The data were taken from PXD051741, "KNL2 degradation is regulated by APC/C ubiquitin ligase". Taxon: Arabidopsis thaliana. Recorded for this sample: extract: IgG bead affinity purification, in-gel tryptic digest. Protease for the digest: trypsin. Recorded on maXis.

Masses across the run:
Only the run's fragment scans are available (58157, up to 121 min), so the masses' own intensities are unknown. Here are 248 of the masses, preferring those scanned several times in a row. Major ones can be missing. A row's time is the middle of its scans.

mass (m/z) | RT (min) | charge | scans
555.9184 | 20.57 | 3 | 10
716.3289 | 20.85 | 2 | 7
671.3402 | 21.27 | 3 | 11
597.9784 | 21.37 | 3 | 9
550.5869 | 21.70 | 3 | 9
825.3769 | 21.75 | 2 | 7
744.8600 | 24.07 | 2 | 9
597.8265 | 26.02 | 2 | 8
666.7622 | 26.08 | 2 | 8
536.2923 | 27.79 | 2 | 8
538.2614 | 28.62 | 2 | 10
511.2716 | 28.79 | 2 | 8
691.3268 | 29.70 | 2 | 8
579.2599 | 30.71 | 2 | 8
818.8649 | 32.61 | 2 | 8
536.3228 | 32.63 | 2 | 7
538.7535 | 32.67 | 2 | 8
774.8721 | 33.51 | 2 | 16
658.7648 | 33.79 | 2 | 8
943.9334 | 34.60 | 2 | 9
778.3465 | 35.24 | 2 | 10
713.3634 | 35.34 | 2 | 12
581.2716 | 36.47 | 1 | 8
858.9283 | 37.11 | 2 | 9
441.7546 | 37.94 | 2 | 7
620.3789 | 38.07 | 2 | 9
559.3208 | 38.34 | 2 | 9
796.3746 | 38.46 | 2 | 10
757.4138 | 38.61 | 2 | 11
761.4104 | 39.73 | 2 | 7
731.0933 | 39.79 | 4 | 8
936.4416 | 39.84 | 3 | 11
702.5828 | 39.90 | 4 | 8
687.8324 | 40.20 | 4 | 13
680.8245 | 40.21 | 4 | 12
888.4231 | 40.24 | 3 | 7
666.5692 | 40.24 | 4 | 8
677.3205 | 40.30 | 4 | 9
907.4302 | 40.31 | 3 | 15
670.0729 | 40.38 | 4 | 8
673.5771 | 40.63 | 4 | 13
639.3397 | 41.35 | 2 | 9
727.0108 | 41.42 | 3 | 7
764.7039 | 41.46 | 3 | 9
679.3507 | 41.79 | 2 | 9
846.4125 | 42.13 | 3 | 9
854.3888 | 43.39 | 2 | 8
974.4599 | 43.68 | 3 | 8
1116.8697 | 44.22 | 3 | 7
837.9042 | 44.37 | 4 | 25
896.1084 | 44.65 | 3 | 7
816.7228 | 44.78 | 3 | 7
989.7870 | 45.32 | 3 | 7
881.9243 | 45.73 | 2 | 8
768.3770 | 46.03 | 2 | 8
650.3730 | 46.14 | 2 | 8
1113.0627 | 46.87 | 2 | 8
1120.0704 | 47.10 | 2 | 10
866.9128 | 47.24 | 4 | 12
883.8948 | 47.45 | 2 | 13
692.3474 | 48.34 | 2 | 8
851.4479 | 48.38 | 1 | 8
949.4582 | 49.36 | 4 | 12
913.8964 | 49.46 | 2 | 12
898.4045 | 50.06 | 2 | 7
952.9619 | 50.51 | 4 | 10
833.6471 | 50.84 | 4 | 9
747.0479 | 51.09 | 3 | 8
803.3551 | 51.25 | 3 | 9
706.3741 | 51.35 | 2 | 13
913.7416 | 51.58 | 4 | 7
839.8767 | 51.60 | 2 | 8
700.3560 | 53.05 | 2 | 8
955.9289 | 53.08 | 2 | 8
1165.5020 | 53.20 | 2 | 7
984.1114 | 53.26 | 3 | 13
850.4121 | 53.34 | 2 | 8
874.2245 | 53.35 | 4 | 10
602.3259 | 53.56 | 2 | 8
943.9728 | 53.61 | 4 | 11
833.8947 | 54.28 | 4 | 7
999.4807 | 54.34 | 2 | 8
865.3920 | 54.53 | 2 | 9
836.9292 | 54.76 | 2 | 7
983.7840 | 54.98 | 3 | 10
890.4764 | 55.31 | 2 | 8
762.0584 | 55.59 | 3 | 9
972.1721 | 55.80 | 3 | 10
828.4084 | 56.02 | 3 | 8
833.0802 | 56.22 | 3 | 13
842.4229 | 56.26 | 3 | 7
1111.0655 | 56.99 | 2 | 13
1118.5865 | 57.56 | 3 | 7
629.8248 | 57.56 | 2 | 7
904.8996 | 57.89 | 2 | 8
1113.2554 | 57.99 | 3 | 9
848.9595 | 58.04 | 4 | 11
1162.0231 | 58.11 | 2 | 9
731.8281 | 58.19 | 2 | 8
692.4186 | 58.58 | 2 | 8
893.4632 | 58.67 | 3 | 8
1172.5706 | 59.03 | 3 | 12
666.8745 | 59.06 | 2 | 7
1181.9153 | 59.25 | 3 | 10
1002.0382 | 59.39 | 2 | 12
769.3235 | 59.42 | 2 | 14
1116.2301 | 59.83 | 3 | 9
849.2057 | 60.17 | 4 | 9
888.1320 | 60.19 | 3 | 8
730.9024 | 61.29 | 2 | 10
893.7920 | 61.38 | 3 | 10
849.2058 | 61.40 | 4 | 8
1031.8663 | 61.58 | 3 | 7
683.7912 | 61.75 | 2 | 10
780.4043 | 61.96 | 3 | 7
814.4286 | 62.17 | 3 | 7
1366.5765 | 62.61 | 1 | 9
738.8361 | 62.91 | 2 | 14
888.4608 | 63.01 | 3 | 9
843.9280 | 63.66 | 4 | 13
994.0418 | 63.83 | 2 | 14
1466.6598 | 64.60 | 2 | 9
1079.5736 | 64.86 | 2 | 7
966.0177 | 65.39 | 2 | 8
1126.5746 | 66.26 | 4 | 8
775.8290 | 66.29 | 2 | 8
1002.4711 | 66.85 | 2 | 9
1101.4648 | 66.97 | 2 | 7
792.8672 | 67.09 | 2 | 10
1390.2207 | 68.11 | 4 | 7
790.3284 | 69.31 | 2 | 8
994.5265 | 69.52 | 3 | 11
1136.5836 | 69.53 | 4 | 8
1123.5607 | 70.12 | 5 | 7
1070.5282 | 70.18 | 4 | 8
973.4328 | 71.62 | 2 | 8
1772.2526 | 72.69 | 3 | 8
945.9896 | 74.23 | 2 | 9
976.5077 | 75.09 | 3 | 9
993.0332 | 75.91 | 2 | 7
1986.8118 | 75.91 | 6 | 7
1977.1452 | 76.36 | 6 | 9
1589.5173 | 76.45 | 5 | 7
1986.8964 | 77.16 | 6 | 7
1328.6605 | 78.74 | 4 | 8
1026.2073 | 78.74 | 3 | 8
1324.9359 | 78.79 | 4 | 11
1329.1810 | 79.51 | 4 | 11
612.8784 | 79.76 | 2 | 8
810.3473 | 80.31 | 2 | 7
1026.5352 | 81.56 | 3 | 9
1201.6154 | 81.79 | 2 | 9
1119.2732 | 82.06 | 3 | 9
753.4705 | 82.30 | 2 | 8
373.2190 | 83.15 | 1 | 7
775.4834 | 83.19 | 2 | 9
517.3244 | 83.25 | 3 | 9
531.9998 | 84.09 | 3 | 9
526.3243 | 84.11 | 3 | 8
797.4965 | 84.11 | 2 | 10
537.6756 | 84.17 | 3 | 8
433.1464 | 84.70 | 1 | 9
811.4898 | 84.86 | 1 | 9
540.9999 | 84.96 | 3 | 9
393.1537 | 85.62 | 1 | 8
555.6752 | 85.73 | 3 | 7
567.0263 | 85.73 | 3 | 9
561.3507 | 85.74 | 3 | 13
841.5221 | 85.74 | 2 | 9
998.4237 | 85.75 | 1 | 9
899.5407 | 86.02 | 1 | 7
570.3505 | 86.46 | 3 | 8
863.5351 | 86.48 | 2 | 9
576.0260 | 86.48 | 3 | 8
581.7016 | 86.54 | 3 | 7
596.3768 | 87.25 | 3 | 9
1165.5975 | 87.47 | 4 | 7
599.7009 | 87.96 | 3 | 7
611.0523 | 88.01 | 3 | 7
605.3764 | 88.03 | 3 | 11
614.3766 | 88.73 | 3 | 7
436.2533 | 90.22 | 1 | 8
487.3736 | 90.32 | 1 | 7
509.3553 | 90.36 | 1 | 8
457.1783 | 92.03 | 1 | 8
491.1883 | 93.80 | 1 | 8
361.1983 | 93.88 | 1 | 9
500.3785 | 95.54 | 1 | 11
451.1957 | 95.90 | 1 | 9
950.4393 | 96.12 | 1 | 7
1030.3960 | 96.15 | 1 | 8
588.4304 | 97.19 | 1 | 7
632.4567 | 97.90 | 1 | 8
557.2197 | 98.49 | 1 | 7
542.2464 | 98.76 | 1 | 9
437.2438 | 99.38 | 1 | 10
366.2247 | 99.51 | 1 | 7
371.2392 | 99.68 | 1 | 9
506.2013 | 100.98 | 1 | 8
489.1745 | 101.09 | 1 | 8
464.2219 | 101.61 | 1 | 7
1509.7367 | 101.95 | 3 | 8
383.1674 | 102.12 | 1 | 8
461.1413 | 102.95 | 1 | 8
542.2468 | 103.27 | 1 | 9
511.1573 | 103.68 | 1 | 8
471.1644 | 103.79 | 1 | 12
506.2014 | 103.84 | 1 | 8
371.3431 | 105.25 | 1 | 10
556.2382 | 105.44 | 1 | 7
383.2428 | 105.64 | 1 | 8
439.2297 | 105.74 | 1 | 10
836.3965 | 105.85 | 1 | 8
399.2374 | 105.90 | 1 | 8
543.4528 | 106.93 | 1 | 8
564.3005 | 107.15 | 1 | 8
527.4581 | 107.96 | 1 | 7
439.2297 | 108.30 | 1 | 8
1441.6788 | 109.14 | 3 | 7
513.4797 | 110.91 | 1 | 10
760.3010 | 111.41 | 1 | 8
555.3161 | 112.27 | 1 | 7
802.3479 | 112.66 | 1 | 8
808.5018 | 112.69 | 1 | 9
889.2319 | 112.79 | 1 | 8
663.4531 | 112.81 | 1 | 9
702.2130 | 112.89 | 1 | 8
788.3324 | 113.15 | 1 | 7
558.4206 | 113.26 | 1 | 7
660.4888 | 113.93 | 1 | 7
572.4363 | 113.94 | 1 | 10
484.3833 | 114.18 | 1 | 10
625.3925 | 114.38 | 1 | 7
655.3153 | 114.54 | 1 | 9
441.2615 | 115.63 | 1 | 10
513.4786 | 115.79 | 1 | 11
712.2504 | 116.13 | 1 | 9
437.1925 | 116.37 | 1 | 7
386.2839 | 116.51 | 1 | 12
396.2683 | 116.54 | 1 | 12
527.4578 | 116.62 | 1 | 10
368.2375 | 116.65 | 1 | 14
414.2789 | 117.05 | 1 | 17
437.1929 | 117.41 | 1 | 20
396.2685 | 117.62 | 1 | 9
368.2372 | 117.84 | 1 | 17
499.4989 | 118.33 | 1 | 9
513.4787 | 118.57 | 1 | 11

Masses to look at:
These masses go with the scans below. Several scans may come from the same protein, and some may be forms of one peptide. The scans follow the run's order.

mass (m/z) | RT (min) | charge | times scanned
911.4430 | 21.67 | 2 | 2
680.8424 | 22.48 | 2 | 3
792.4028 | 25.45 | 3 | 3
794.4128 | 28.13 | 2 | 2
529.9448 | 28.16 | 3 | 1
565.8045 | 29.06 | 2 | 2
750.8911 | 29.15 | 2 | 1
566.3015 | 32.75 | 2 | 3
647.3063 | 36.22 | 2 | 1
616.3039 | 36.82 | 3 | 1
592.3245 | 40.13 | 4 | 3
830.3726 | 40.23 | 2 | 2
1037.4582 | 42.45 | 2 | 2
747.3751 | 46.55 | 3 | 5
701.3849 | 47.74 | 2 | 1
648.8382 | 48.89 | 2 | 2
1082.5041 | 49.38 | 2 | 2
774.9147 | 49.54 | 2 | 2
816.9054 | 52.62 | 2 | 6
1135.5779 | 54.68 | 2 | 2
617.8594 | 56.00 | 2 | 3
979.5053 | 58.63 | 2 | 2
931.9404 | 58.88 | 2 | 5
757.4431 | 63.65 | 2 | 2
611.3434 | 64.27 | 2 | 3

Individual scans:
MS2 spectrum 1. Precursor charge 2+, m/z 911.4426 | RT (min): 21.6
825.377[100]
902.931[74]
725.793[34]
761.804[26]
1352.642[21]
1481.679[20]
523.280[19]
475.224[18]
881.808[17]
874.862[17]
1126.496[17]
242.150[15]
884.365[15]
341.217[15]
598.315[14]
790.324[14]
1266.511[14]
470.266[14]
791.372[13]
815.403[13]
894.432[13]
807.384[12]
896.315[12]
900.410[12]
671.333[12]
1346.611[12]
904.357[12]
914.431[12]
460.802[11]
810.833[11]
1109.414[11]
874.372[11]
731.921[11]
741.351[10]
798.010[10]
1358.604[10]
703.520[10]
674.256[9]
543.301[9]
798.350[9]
Matches:
* QLVEAGVSSSSETEKDR - 90%
Protein: Elongation factor-like 1 (At3g22980, A0A654F9U8)
Identified fragments: 902.931: prec-NH3 2+; 1352.642: y13; 1481.679: y14; 523.280: b5-H2O; 242.150: b2; 341.217: b3; 598.315: b6; 470.266: b4; 815.403: b16-H2O 2+; 741.351: y14 2+

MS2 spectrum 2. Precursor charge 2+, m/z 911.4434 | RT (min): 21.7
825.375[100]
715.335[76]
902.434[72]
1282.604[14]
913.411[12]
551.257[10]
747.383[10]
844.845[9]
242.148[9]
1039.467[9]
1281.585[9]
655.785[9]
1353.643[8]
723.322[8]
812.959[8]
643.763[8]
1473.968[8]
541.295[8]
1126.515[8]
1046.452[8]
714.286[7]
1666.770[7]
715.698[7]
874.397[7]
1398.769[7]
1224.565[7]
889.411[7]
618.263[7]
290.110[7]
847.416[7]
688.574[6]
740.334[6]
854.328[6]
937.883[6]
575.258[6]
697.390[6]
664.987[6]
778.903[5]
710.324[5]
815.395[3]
Matches:
* QLVEAGVSSSSETEKDR - 90%
Protein: Elongation factor-like 1 (At3g22980, A0A654F9U8)
Identified fragments: 902.434: prec-H2O 2+; 242.148: b2; 1281.585: y12; 541.295: b5; 1224.565: y11; 847.416: y16 2+; 697.390: b7

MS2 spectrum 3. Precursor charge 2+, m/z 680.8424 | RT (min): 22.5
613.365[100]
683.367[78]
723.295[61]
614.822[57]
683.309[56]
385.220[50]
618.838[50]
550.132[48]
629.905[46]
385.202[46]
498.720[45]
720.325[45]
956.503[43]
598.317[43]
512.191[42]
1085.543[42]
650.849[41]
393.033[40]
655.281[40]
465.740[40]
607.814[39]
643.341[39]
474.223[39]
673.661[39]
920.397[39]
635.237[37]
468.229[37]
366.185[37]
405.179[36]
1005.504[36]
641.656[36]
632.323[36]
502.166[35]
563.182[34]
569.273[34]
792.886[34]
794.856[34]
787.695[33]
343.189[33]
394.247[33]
Matches:
* M(+15.99)KEDDLPLQQK - 90%
Protein: a variant or close relative of Brefeldin A-inhibited guanine nucleotide-exchange protein 2 (BIG2, Q9LZX8)
Identified fragments: 613.365: y5; 385.220: y3-H2O; 956.503: y8; 598.317: y10-H2O 2+; 1085.543: y9; 635.237: b5; 405.179: b3

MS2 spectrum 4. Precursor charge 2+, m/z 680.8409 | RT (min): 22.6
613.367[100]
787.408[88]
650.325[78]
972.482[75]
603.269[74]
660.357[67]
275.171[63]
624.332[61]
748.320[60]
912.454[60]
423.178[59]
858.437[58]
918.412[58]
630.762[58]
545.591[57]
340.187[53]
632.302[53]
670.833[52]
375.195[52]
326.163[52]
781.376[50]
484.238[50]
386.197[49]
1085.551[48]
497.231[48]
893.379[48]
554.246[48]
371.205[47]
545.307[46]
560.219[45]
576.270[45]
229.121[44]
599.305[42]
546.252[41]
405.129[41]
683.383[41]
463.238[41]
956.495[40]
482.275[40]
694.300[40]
The same precursor as scan 3 and at about the same time. Recurring here: scan 3's y5, y8 and y9.
Matches:
* M(+15.99)KEDDLPLQQK - 90%
Protein: a variant or close relative of Brefeldin A-inhibited guanine nucleotide-exchange protein 2 (BIG2, Q9LZX8)
Identified fragments: 613.367: y5; 275.171: y2; 748.320: b6; 781.376: b7-CH4SO; 1085.551: y9; 956.495: y8

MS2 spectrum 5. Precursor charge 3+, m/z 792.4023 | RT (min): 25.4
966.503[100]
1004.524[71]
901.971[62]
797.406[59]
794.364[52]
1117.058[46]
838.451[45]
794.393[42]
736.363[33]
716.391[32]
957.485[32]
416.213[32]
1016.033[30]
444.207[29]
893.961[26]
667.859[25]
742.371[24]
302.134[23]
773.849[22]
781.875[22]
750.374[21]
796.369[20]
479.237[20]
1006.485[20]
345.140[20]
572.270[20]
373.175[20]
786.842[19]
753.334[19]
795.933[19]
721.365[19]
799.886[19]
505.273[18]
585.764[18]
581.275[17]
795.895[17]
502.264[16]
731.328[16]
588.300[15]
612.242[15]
Matches:
* AASDVQQNQVTTKPSVSVESTAK - 90%
Protein: Protein HIRA (HIRA, Q9LXN4)
Identified fragments: 966.503: y18 2+; 1004.524: y10; 1117.058: y21 2+; 838.451: y16 2+; 957.485: y18-H2O 2+; 416.213: a5; 1016.033: y19 2+; 444.207: b5; 893.961: y17-NH3 2+; 667.859: y13 2+; 302.134: internal SDV; 796.369: b8-H2O; 345.140: b4; 572.270: b6; 721.365: y7

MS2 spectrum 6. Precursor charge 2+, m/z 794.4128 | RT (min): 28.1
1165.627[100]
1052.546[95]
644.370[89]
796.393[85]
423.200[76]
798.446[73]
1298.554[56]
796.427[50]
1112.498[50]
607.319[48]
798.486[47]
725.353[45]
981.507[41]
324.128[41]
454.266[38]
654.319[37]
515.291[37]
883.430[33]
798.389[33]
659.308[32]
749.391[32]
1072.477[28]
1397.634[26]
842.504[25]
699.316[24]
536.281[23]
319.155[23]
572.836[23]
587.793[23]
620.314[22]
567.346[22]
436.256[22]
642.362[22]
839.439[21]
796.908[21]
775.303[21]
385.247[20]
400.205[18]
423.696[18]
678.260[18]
Matches:
* GEHVLAAAGEVHLER - 90%
Protein: Elongation factor-like 1 (At3g22980, A0A654F9U8)
Identified fragments: 1165.627: y11; 1052.546: y10; 423.200: b4; 607.319: b6; 981.507: y9; 324.128: b3; 749.391: b8; 536.281: b5; 839.439: y7

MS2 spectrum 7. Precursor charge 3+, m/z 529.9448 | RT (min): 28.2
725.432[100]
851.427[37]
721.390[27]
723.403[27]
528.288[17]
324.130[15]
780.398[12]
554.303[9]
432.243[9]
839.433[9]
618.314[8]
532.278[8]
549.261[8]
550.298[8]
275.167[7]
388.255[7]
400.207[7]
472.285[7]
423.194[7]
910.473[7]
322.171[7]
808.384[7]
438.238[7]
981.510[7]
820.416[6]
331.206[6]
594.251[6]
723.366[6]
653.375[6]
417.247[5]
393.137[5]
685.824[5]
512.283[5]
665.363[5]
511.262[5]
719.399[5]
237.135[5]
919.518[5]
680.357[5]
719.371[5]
Same neutral mass as scan 6, in a different charge state and at about the same time. Recurring here: that scan's b3, b4, y7 and y9.
Matches:
* GEHVLAAAGEVHLER - 90%
Protein: Elongation factor-like 1 (At3g22980, A0A654F9U8)
Identified fragments: 324.130: b3; 554.303: y4; 839.433: y7; 423.194: b4; 910.473: y8; 981.510: y9; 653.375: y5; 417.247: y3

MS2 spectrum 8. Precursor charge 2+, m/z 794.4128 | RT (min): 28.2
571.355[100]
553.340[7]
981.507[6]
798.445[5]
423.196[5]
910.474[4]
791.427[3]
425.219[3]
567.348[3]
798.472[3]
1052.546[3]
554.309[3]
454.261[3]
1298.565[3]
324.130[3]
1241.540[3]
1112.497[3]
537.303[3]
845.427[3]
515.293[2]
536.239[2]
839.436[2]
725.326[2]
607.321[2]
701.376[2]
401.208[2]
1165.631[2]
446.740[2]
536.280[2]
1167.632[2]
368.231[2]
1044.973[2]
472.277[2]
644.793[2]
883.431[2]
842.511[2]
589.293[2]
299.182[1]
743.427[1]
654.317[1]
The same precursor as scan 6 and at about the same time. Recurring here: that scan's b3, b4, b5, b6, y7, y9, y10 and y11.
Matches:
* GEHVLAAAGEVHLER - 99%
Protein: Elongation factor-like 1 (At3g22980, A0A654F9U8)
Identified fragments: 981.507: y9; 423.196: b4; 910.474: y8; 1052.546: y10; 554.309: y4; 324.130: b3; 839.436: y7; 607.321: b6; 701.376: y13 2+; 1165.631: y11; 446.740: y8-H2O 2+; 536.280: b5

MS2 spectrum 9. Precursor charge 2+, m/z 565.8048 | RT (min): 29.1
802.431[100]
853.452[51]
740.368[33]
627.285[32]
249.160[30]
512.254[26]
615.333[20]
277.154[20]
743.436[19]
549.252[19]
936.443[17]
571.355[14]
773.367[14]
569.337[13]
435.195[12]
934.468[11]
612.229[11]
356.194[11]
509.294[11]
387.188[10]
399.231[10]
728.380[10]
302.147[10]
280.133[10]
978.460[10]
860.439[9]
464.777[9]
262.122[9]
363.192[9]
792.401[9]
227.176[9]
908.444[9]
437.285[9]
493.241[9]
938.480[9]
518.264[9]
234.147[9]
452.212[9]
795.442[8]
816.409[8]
Matches:
* YIIIDEAHR at M+1 - 85%
Identified fragments: 853.452: y7; 740.368: y6; 627.285: y5; 249.160: a2; 512.254: y4; 277.154: b2

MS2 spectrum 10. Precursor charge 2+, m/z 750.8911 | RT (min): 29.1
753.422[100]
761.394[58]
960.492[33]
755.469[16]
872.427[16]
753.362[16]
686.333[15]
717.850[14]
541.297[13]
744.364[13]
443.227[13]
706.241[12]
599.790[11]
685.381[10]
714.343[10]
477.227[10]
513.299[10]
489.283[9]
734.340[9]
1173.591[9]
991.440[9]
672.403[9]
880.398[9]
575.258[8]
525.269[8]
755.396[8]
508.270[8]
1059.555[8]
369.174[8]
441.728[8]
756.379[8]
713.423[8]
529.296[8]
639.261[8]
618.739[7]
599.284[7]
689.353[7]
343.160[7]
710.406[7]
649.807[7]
Matches:
* VVENVAQPNFQQK - 90%
Protein: Brefeldin A-inhibited guanine nucleotide-exchange protein 2 (BIG2, Q9LZX8)
Identified fragments: 761.394: y6; 960.492: y8; 872.427: y7-NH3; 541.297: b5; 744.364: y6-NH3; 513.299: a5; 1173.591: y10; 1059.555: y9; 343.160: internal VEN

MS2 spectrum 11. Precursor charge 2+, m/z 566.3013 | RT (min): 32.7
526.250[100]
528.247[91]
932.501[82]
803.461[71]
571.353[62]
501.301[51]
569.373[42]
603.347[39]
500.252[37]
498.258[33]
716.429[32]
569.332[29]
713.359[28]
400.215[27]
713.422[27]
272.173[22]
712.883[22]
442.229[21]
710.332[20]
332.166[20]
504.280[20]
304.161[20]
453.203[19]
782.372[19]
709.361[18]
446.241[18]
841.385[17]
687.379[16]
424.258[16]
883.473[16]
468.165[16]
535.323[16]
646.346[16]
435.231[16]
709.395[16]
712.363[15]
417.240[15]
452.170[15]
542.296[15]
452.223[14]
Matches:
* AQESLVSLER - 99%
Protein: Kinesin-like protein KIN-5D (KIN5D, Q9LZU5)
Identified fragments: 932.501: y8; 803.461: y7; 603.347: y5; 716.429: y6; 400.215: y3-NH3; 504.280: y4; 304.161: y2; 417.240: y3

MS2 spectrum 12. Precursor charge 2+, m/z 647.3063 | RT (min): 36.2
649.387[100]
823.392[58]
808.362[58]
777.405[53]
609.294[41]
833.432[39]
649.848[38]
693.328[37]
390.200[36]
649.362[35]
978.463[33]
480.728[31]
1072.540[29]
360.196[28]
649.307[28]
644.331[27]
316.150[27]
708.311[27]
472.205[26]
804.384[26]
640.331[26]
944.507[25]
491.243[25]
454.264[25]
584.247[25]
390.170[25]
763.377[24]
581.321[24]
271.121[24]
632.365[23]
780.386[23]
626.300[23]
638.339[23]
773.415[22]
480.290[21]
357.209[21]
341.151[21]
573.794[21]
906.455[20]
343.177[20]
Matches:
* VSEGLDFADGAGR - 90%
Protein: Regulator of telomere elongation helicase 1 homolog (RTEL1, F4HQE2)
Identified fragments: 808.362: y8; 693.328: y7; 978.463: y10; 480.728: y10-H2O 2+; 360.196: y4; 316.150: b3; 343.177: y4-NH3

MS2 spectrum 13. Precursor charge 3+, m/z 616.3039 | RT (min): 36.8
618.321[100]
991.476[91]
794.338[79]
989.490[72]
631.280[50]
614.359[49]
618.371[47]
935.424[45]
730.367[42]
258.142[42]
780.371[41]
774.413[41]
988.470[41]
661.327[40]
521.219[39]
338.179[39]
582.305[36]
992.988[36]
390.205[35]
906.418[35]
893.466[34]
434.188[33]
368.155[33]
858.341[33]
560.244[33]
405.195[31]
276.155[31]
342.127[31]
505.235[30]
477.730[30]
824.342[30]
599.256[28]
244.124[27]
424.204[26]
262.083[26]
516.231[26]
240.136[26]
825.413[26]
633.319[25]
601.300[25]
Matches:
* KLEETEHSLFDLEEK - 90%
Protein: Kinesin-like protein KIN-5D (KIN5D, Q9LZU5)
Identified fragments: 730.367: b6; 258.142: y2-H2O; 780.371: y6; 893.466: y7; 405.195: y3; 276.155: y2; 477.730: b8 2+; 633.319: y5

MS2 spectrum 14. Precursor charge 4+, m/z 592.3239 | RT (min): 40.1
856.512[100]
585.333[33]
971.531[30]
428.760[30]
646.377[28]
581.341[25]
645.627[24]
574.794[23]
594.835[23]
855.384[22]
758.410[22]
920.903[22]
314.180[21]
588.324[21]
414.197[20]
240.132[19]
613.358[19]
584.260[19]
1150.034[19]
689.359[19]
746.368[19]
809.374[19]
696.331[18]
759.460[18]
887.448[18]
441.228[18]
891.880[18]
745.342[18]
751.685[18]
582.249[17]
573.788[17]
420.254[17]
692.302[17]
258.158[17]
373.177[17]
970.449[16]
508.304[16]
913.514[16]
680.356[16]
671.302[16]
Matches:
* ILESQKPSLGENVDPIEELKK - 60%
Protein: Elongation factor-like 1 (At3g22980, A0A654F9U8), if the peptide is right
Identified fragments: 856.512: y7; 971.531: y8; 428.760: y7 2+; 646.377: y5; 414.197: internal LGEN; 759.460: y6

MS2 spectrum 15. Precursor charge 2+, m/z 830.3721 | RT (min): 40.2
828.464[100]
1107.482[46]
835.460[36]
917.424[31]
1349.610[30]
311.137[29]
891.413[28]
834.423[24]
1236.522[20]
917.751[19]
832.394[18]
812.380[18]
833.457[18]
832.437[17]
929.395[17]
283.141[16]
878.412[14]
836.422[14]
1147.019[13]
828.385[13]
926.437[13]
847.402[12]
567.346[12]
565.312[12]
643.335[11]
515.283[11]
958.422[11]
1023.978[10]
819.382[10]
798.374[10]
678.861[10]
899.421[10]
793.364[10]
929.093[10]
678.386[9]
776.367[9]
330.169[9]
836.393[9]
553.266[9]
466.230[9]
Matches:
* YFLESEDNADLESK - 90%
Protein: Vacuolar sorting protein 39 (VPS39, Q8L5Y0)
Identified fragments: 1107.482: y10; 1349.610: y12; 311.137: b2; 891.413: y8; 1236.522: y11; 283.141: a2; 553.266: b4

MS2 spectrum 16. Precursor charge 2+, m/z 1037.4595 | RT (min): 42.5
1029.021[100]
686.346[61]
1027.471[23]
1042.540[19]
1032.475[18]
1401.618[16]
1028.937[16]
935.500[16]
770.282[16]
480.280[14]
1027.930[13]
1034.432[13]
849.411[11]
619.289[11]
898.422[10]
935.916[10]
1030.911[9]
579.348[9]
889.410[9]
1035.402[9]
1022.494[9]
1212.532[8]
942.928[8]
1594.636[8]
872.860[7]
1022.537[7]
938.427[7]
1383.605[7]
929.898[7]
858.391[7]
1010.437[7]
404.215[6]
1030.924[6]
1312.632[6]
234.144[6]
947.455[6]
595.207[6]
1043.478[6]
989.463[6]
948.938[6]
Matches:
* SIEAC(+57.02)DSSSDSPC(+57.02)VVFVSK - 90%
Protein: Elongation factor-like 1 (At3g22980, A0A654F9U8)
Identified fragments: 1028.937: prec-NH3 2+; 935.500: y8; 480.280: y4; 579.348: y5; 1594.636: b15; 1022.537: y9; 234.144: y2

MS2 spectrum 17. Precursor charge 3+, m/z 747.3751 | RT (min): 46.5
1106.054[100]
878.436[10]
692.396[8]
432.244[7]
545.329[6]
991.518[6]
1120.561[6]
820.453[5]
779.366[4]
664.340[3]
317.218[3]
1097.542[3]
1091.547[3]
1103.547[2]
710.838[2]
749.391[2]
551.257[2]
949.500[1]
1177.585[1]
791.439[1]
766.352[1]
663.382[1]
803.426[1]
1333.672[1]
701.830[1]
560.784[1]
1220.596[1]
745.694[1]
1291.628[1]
Matches:
* GMEILEFSRWVLSASPFDR - 60%
* YEDEINKRTAAENEFVALK - 15%
More than one sequence is compatible with the scan.
Protein: Switch 2 (SWI2, F4I2H2), if the peptide is right
Identified fragments (first sequence): 991.518: y9; 1120.561: prec 2+; 779.366: y7; 1177.585: y10

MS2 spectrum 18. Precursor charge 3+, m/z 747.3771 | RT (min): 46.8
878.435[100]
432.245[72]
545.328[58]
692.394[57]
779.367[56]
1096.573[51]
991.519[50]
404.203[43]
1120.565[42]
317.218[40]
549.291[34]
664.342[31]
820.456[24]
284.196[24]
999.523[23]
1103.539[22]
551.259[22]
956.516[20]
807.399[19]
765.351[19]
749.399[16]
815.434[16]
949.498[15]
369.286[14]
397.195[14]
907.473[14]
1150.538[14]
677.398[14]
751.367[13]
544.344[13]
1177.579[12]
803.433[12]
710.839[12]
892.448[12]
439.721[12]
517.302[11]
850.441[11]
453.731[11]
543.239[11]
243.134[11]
Matches:
* GMEILEFSRWVLSASPFDR - 60%
Protein: Switch 2 (SWI2, F4I2H2), if the peptide is right
Identified fragments: 779.367: y7; 991.519: y9; 1120.565: prec 2+; 1177.579: y10; 892.448: y8

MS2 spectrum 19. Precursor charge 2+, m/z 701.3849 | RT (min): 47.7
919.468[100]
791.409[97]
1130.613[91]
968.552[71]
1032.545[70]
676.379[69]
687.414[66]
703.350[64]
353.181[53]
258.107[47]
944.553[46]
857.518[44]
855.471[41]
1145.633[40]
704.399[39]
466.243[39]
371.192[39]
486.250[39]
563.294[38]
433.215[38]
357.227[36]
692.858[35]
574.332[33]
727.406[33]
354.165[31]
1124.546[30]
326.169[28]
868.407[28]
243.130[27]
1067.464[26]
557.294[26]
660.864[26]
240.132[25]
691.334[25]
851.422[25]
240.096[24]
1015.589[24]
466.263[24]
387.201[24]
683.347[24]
Matches:
* ATVDASAVIQSAIR - 90%
Protein: Myosin-3 (VIII-A, F4I507)
Identified fragments: 1130.613: y11; 687.414: y6; 944.553: y9; 857.518: y8; 574.332: y5; 1015.589: y10

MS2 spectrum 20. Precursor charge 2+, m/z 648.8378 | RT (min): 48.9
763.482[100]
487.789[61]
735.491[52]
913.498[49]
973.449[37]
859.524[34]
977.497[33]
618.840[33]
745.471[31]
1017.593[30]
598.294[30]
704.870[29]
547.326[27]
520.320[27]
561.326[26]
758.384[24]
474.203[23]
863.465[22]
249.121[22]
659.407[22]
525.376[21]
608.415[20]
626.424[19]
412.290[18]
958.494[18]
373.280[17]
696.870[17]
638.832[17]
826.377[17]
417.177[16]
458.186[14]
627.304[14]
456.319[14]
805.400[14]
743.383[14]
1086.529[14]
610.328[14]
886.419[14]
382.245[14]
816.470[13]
Matches:
* LPLFNNPYYR - 80%
Protein: Uncharacterized protein (AXX17_At4g01550, A0A178V0F5), if the peptide is right
Identified fragments: 973.449: y7; 598.294: y4; 826.377: y6; 1086.529: y8

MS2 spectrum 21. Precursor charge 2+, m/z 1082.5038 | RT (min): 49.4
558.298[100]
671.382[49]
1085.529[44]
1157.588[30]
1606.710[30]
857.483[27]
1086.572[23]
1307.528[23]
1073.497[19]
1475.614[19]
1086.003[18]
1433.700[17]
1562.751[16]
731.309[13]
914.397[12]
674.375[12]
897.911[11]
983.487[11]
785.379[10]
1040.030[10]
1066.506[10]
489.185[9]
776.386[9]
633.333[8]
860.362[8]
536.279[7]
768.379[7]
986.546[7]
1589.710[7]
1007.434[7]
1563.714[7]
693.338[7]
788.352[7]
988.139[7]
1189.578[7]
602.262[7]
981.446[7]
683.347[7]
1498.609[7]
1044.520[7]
Matches:
* TEEEIEEFGDGASVLPNTAR - 90%
Protein: Elongation factor-like 1 (At3g22980, A0A654F9U8)
Identified fragments: 558.298: y5; 671.382: y6; 1157.588: y12; 1606.710: b15; 857.483: y8; 1307.528: b12; 1073.497: prec-H2O 2+; 1475.614: b14-H2O; 1433.700: y14; 1562.751: y15; 731.309: b6; 489.185: b4; 602.262: b5

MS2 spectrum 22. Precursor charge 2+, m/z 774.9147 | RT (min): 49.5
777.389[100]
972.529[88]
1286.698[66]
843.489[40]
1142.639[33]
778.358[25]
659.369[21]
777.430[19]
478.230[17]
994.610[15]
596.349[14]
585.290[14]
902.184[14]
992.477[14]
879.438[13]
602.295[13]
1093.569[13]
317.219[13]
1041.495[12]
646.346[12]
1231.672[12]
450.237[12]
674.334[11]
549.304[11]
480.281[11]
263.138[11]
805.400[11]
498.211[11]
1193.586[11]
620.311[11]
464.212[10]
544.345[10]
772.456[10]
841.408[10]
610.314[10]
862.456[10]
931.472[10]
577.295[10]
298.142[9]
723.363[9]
Matches:
* VYGSGIEALDNIAVK - 99%
Protein: Kinesin-like protein KIN-5D (KIN5D, Q9LZU5)
Identified fragments: 972.529: y9; 1286.698: y13; 843.489: y8; 1142.639: y11; 659.369: y6; 317.219: y3; 549.304: a6; 263.138: b2; 464.212: b5; 544.345: y5; 772.456: y7; 577.295: b6

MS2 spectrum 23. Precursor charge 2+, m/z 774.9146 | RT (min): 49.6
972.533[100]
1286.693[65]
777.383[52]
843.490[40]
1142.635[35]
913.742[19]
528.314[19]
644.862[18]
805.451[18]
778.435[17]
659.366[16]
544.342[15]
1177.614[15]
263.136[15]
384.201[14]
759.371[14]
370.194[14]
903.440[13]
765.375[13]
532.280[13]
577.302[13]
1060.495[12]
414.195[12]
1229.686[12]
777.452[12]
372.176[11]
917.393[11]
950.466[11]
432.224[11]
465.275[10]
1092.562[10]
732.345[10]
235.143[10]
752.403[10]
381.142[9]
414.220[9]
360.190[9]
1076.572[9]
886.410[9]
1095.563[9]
Same precursor as scan 22 and at about the same time. Shared peaks include scan 22's b2, b6, y5, y6, y8, y9, y11 and y13.
Matches:
* VYGSGIEALDNIAVK - 99%
Protein: Kinesin-like protein KIN-5D (KIN5D, Q9LZU5)
Identified fragments: 972.533: y9; 1286.693: y13; 777.383: b8; 843.490: y8; 1142.635: y11; 659.366: y6; 544.342: y5; 263.136: b2; 759.371: b8-H2O; 577.302: b6; 414.195: internal ALDN; 1229.686: y12; 235.143: a2

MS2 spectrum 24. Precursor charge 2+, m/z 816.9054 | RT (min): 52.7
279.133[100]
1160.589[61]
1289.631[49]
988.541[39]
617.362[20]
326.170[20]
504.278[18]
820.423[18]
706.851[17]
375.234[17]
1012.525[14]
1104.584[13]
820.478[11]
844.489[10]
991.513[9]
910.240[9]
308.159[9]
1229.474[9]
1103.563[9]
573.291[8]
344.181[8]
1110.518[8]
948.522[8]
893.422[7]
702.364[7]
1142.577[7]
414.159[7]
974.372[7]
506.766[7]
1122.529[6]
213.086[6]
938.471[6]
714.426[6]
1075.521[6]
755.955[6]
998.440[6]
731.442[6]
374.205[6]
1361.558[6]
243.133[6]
Matches:
* ETIEGDGSNLLESLR - 99%
Protein: Elongation factor-like 1 (At3g22980, A0A654F9U8)
Identified fragments: 1160.589: y11; 1289.631: y12; 988.541: y9; 617.362: y5; 326.170: b3-H2O; 504.278: y4; 375.234: y3; 844.489: y7; 1103.563: y10; 344.181: b3; 1142.577: y11-H2O; 213.086: b2-H2O; 998.440: b10-H2O; 243.133: internal IE

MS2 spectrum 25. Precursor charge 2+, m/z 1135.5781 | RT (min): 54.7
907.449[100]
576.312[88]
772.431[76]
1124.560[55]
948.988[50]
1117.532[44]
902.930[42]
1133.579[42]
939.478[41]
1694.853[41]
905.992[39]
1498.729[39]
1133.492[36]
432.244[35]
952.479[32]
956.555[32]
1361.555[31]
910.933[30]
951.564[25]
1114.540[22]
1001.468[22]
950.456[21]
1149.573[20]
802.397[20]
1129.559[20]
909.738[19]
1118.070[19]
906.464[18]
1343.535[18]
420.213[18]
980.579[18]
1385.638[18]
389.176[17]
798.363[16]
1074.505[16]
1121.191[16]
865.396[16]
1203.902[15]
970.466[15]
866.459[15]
Matches:
* VPEVQEESSDTIALPVPGQFK - 60%
Protein: a variant or close relative of Leucine--tRNA ligase, cytoplasmic (At1g09620, F4I116), if the peptide is right
Identified fragments: 576.312: y5; 772.431: y7; 1694.853: b16; 1498.729: b14; 956.555: y9; 1385.638: b13

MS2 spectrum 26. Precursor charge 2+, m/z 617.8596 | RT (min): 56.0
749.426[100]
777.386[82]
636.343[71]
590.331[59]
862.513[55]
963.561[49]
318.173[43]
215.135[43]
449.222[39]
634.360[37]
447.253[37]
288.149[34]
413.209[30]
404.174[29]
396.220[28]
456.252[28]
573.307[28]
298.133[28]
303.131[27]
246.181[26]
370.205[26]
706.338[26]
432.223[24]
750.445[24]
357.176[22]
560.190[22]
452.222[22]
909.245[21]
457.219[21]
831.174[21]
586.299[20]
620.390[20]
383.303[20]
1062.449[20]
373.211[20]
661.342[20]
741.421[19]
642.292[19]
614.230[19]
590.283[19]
Matches:
* TGITILQSFVR - 90%
Protein: Myosin-3 (VIII-A, F4I507)
Identified fragments: 749.426: y6; 636.343: y5; 862.513: y7; 963.561: y8; 373.211: b4

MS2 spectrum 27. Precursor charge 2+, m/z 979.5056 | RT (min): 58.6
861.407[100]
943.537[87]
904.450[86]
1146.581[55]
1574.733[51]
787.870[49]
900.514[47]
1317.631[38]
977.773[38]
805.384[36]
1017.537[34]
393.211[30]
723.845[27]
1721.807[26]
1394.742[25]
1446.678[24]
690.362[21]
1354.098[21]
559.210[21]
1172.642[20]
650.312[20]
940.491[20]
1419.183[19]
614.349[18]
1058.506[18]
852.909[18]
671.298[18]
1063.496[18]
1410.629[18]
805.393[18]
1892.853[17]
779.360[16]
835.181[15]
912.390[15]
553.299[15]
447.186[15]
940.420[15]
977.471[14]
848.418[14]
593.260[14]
Matches:
* IIGGDDVDSSVLAEAELVR - 60%
Protein: Elongation factor-like 1 (At3g22980, A0A654F9U8), if the peptide is right
Identified fragments: 900.514: y8; 1058.506: b11

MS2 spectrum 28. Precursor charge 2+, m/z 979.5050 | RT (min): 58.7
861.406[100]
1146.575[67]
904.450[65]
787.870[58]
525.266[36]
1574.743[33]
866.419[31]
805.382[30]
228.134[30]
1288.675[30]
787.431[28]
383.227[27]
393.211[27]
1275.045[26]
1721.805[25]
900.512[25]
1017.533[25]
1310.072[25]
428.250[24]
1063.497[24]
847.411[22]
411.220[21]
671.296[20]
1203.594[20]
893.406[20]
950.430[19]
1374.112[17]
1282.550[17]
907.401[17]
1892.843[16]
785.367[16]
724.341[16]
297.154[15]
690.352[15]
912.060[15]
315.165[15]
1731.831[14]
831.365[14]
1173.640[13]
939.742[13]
Matches:
* IIGGDDVDSSVLAEAELVR - 90%
Protein: Elongation factor-like 1 (At3g22980, A0A654F9U8)
Identified fragments: 866.419: y17 2+; 1288.675: y12; 787.431: y7; 900.512: y8; 785.367: b8; 1731.831: y17; 1173.640: y11

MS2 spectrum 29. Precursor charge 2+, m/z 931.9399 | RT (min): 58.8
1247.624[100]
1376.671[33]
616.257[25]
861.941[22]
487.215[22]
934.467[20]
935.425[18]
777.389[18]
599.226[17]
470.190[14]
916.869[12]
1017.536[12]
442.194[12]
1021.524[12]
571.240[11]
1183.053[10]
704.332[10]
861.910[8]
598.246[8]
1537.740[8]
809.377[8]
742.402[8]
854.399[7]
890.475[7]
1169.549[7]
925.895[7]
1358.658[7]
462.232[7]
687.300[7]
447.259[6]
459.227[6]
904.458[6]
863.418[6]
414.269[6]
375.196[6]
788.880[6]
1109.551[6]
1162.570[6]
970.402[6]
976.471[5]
Matches:
* GTDNVEPEFADLLEASR - 90%
Protein: Sugar transport protein 13 (STP13, Q94AZ2)
Identified fragments: 1247.624: y11; 1376.671: y12; 616.257: b6; 487.215: b5; 599.226: b6-NH3; 470.190: b5-NH3; 1021.524: y9; 598.246: b6-H2O; 1358.658: y12-H2O; 462.232: y4

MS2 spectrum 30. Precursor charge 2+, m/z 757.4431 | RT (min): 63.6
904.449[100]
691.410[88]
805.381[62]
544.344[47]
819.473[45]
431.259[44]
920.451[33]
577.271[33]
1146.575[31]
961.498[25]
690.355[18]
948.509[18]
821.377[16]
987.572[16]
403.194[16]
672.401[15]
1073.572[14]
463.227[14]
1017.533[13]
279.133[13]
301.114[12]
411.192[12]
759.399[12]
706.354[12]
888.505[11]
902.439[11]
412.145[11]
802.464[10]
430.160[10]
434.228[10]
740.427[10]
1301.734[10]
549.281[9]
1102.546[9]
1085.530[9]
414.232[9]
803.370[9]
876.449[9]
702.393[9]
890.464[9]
Matches:
* VLSQVVLEVITEGK - 90%
Protein: Uncharacterized protein (AXX17_At4g01550, A0A178V0F5)
Identified fragments: 987.572: y9; 888.505: y8; 434.228: y4; 1301.734: y12

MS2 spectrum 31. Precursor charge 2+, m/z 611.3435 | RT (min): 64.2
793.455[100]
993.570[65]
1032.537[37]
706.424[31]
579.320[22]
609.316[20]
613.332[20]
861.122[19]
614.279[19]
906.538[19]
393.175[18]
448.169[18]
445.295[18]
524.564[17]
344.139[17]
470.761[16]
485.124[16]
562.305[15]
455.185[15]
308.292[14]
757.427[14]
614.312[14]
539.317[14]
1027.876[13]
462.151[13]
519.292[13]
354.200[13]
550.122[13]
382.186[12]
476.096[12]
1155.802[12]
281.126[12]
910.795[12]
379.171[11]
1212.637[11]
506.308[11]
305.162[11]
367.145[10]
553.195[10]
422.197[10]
Matches:
* DISLSSIAFLR - 99%
Protein: Brefeldin A-inhibited guanine nucleotide-exchange protein 2 (BIG2, Q9LZX8)
Identified fragments: 793.455: y7; 993.570: y9; 706.424: y6; 906.538: y8; 506.308: y4

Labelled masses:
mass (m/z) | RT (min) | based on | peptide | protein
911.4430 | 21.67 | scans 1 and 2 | QLVEAGVSSSSETEKDR | Elongation factor-like 1 (A0A654F9U8)
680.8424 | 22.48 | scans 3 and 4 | M(+15.99)KEDDLPLQQK | a variant or close relative of BIG2
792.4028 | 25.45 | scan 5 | AASDVQQNQVTTKPSVSVESTAK | HIRA
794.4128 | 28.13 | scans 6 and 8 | GEHVLAAAGEVHLER | Elongation factor-like 1 (A0A654F9U8)
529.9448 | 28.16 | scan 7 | GEHVLAAAGEVHLER | Elongation factor-like 1 (A0A654F9U8)
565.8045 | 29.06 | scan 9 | YIIIDEAHR at M+1 | -
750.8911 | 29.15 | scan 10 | VVENVAQPNFQQK | BIG2
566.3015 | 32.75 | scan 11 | AQESLVSLER | KIN5D
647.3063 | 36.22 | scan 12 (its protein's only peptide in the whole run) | VSEGLDFADGAGR | RTEL1 (rests on one peptide)
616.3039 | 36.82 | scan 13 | KLEETEHSLFDLEEK | KIN5D
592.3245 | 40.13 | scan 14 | ILESQKPSLGENVDPIEELKK (uncertain) | Elongation factor-like 1 (A0A654F9U8), if the peptide is right
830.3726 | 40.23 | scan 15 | YFLESEDNADLESK | VPS39
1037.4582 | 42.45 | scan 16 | SIEAC(+57.02)DSSSDSPC(+57.02)VVFVSK | Elongation factor-like 1 (A0A654F9U8)
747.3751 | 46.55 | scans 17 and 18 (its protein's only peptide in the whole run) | GMEILEFSRWVLSASPFDR (uncertain) | SWI2, if the peptide is right (rests on one peptide)
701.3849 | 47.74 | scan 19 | ATVDASAVIQSAIR | VIII-A
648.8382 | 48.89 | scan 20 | LPLFNNPYYR (uncertain) | Uncharacterized protein (A0A178V0F5), if the peptide is right
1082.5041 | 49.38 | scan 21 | TEEEIEEFGDGASVLPNTAR | Elongation factor-like 1 (A0A654F9U8)
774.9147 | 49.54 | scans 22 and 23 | VYGSGIEALDNIAVK | KIN5D
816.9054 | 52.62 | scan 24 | ETIEGDGSNLLESLR | Elongation factor-like 1 (A0A654F9U8)
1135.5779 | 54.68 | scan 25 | VPEVQEESSDTIALPVPGQFK (uncertain) | a variant or close relative of At1g09620, if the peptide is right
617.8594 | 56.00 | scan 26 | TGITILQSFVR | VIII-A
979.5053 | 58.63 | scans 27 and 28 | IIGGDDVDSSVLAEAELVR | Elongation factor-like 1 (A0A654F9U8)
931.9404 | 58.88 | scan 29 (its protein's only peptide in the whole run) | GTDNVEPEFADLLEASR | STP13 (rests on one peptide)
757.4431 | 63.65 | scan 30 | VLSQVVLEVITEGK | Uncharacterized protein (A0A178V0F5)
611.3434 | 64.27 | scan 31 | DISLSSIAFLR | BIG2

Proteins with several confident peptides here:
- Scans 1, 2, 6, 7, 8, 16, 21, 24 and 28: 6 peptides of Elongation factor-like 1 (At3g22980, A0A654F9U8). These scans cover residues 367-385, 387-405, 576-590, 615-629, 707-723 and 964-983 of its 1015 residues. Scans 14 and 27 may belong here too.
- Scans 3, 4, 10 and 31: 3 peptides of Brefeldin A-inhibited guanine nucleotide-exchange protein 2 (BIG2, Q9LZX8) or of its close relatives.
- Scans 11, 13, 22 and 23: 3 peptides of Kinesin-like protein KIN-5D (KIN5D, Q9LZU5). These scans cover residues 491-505, 629-643 and 868-877 of its 1058 residues.
- Scans 19 and 26: 2 peptides of Myosin-3 (VIII-A, F4I507). These scans cover residues 856-866 and 902-915 of its 1153 residues.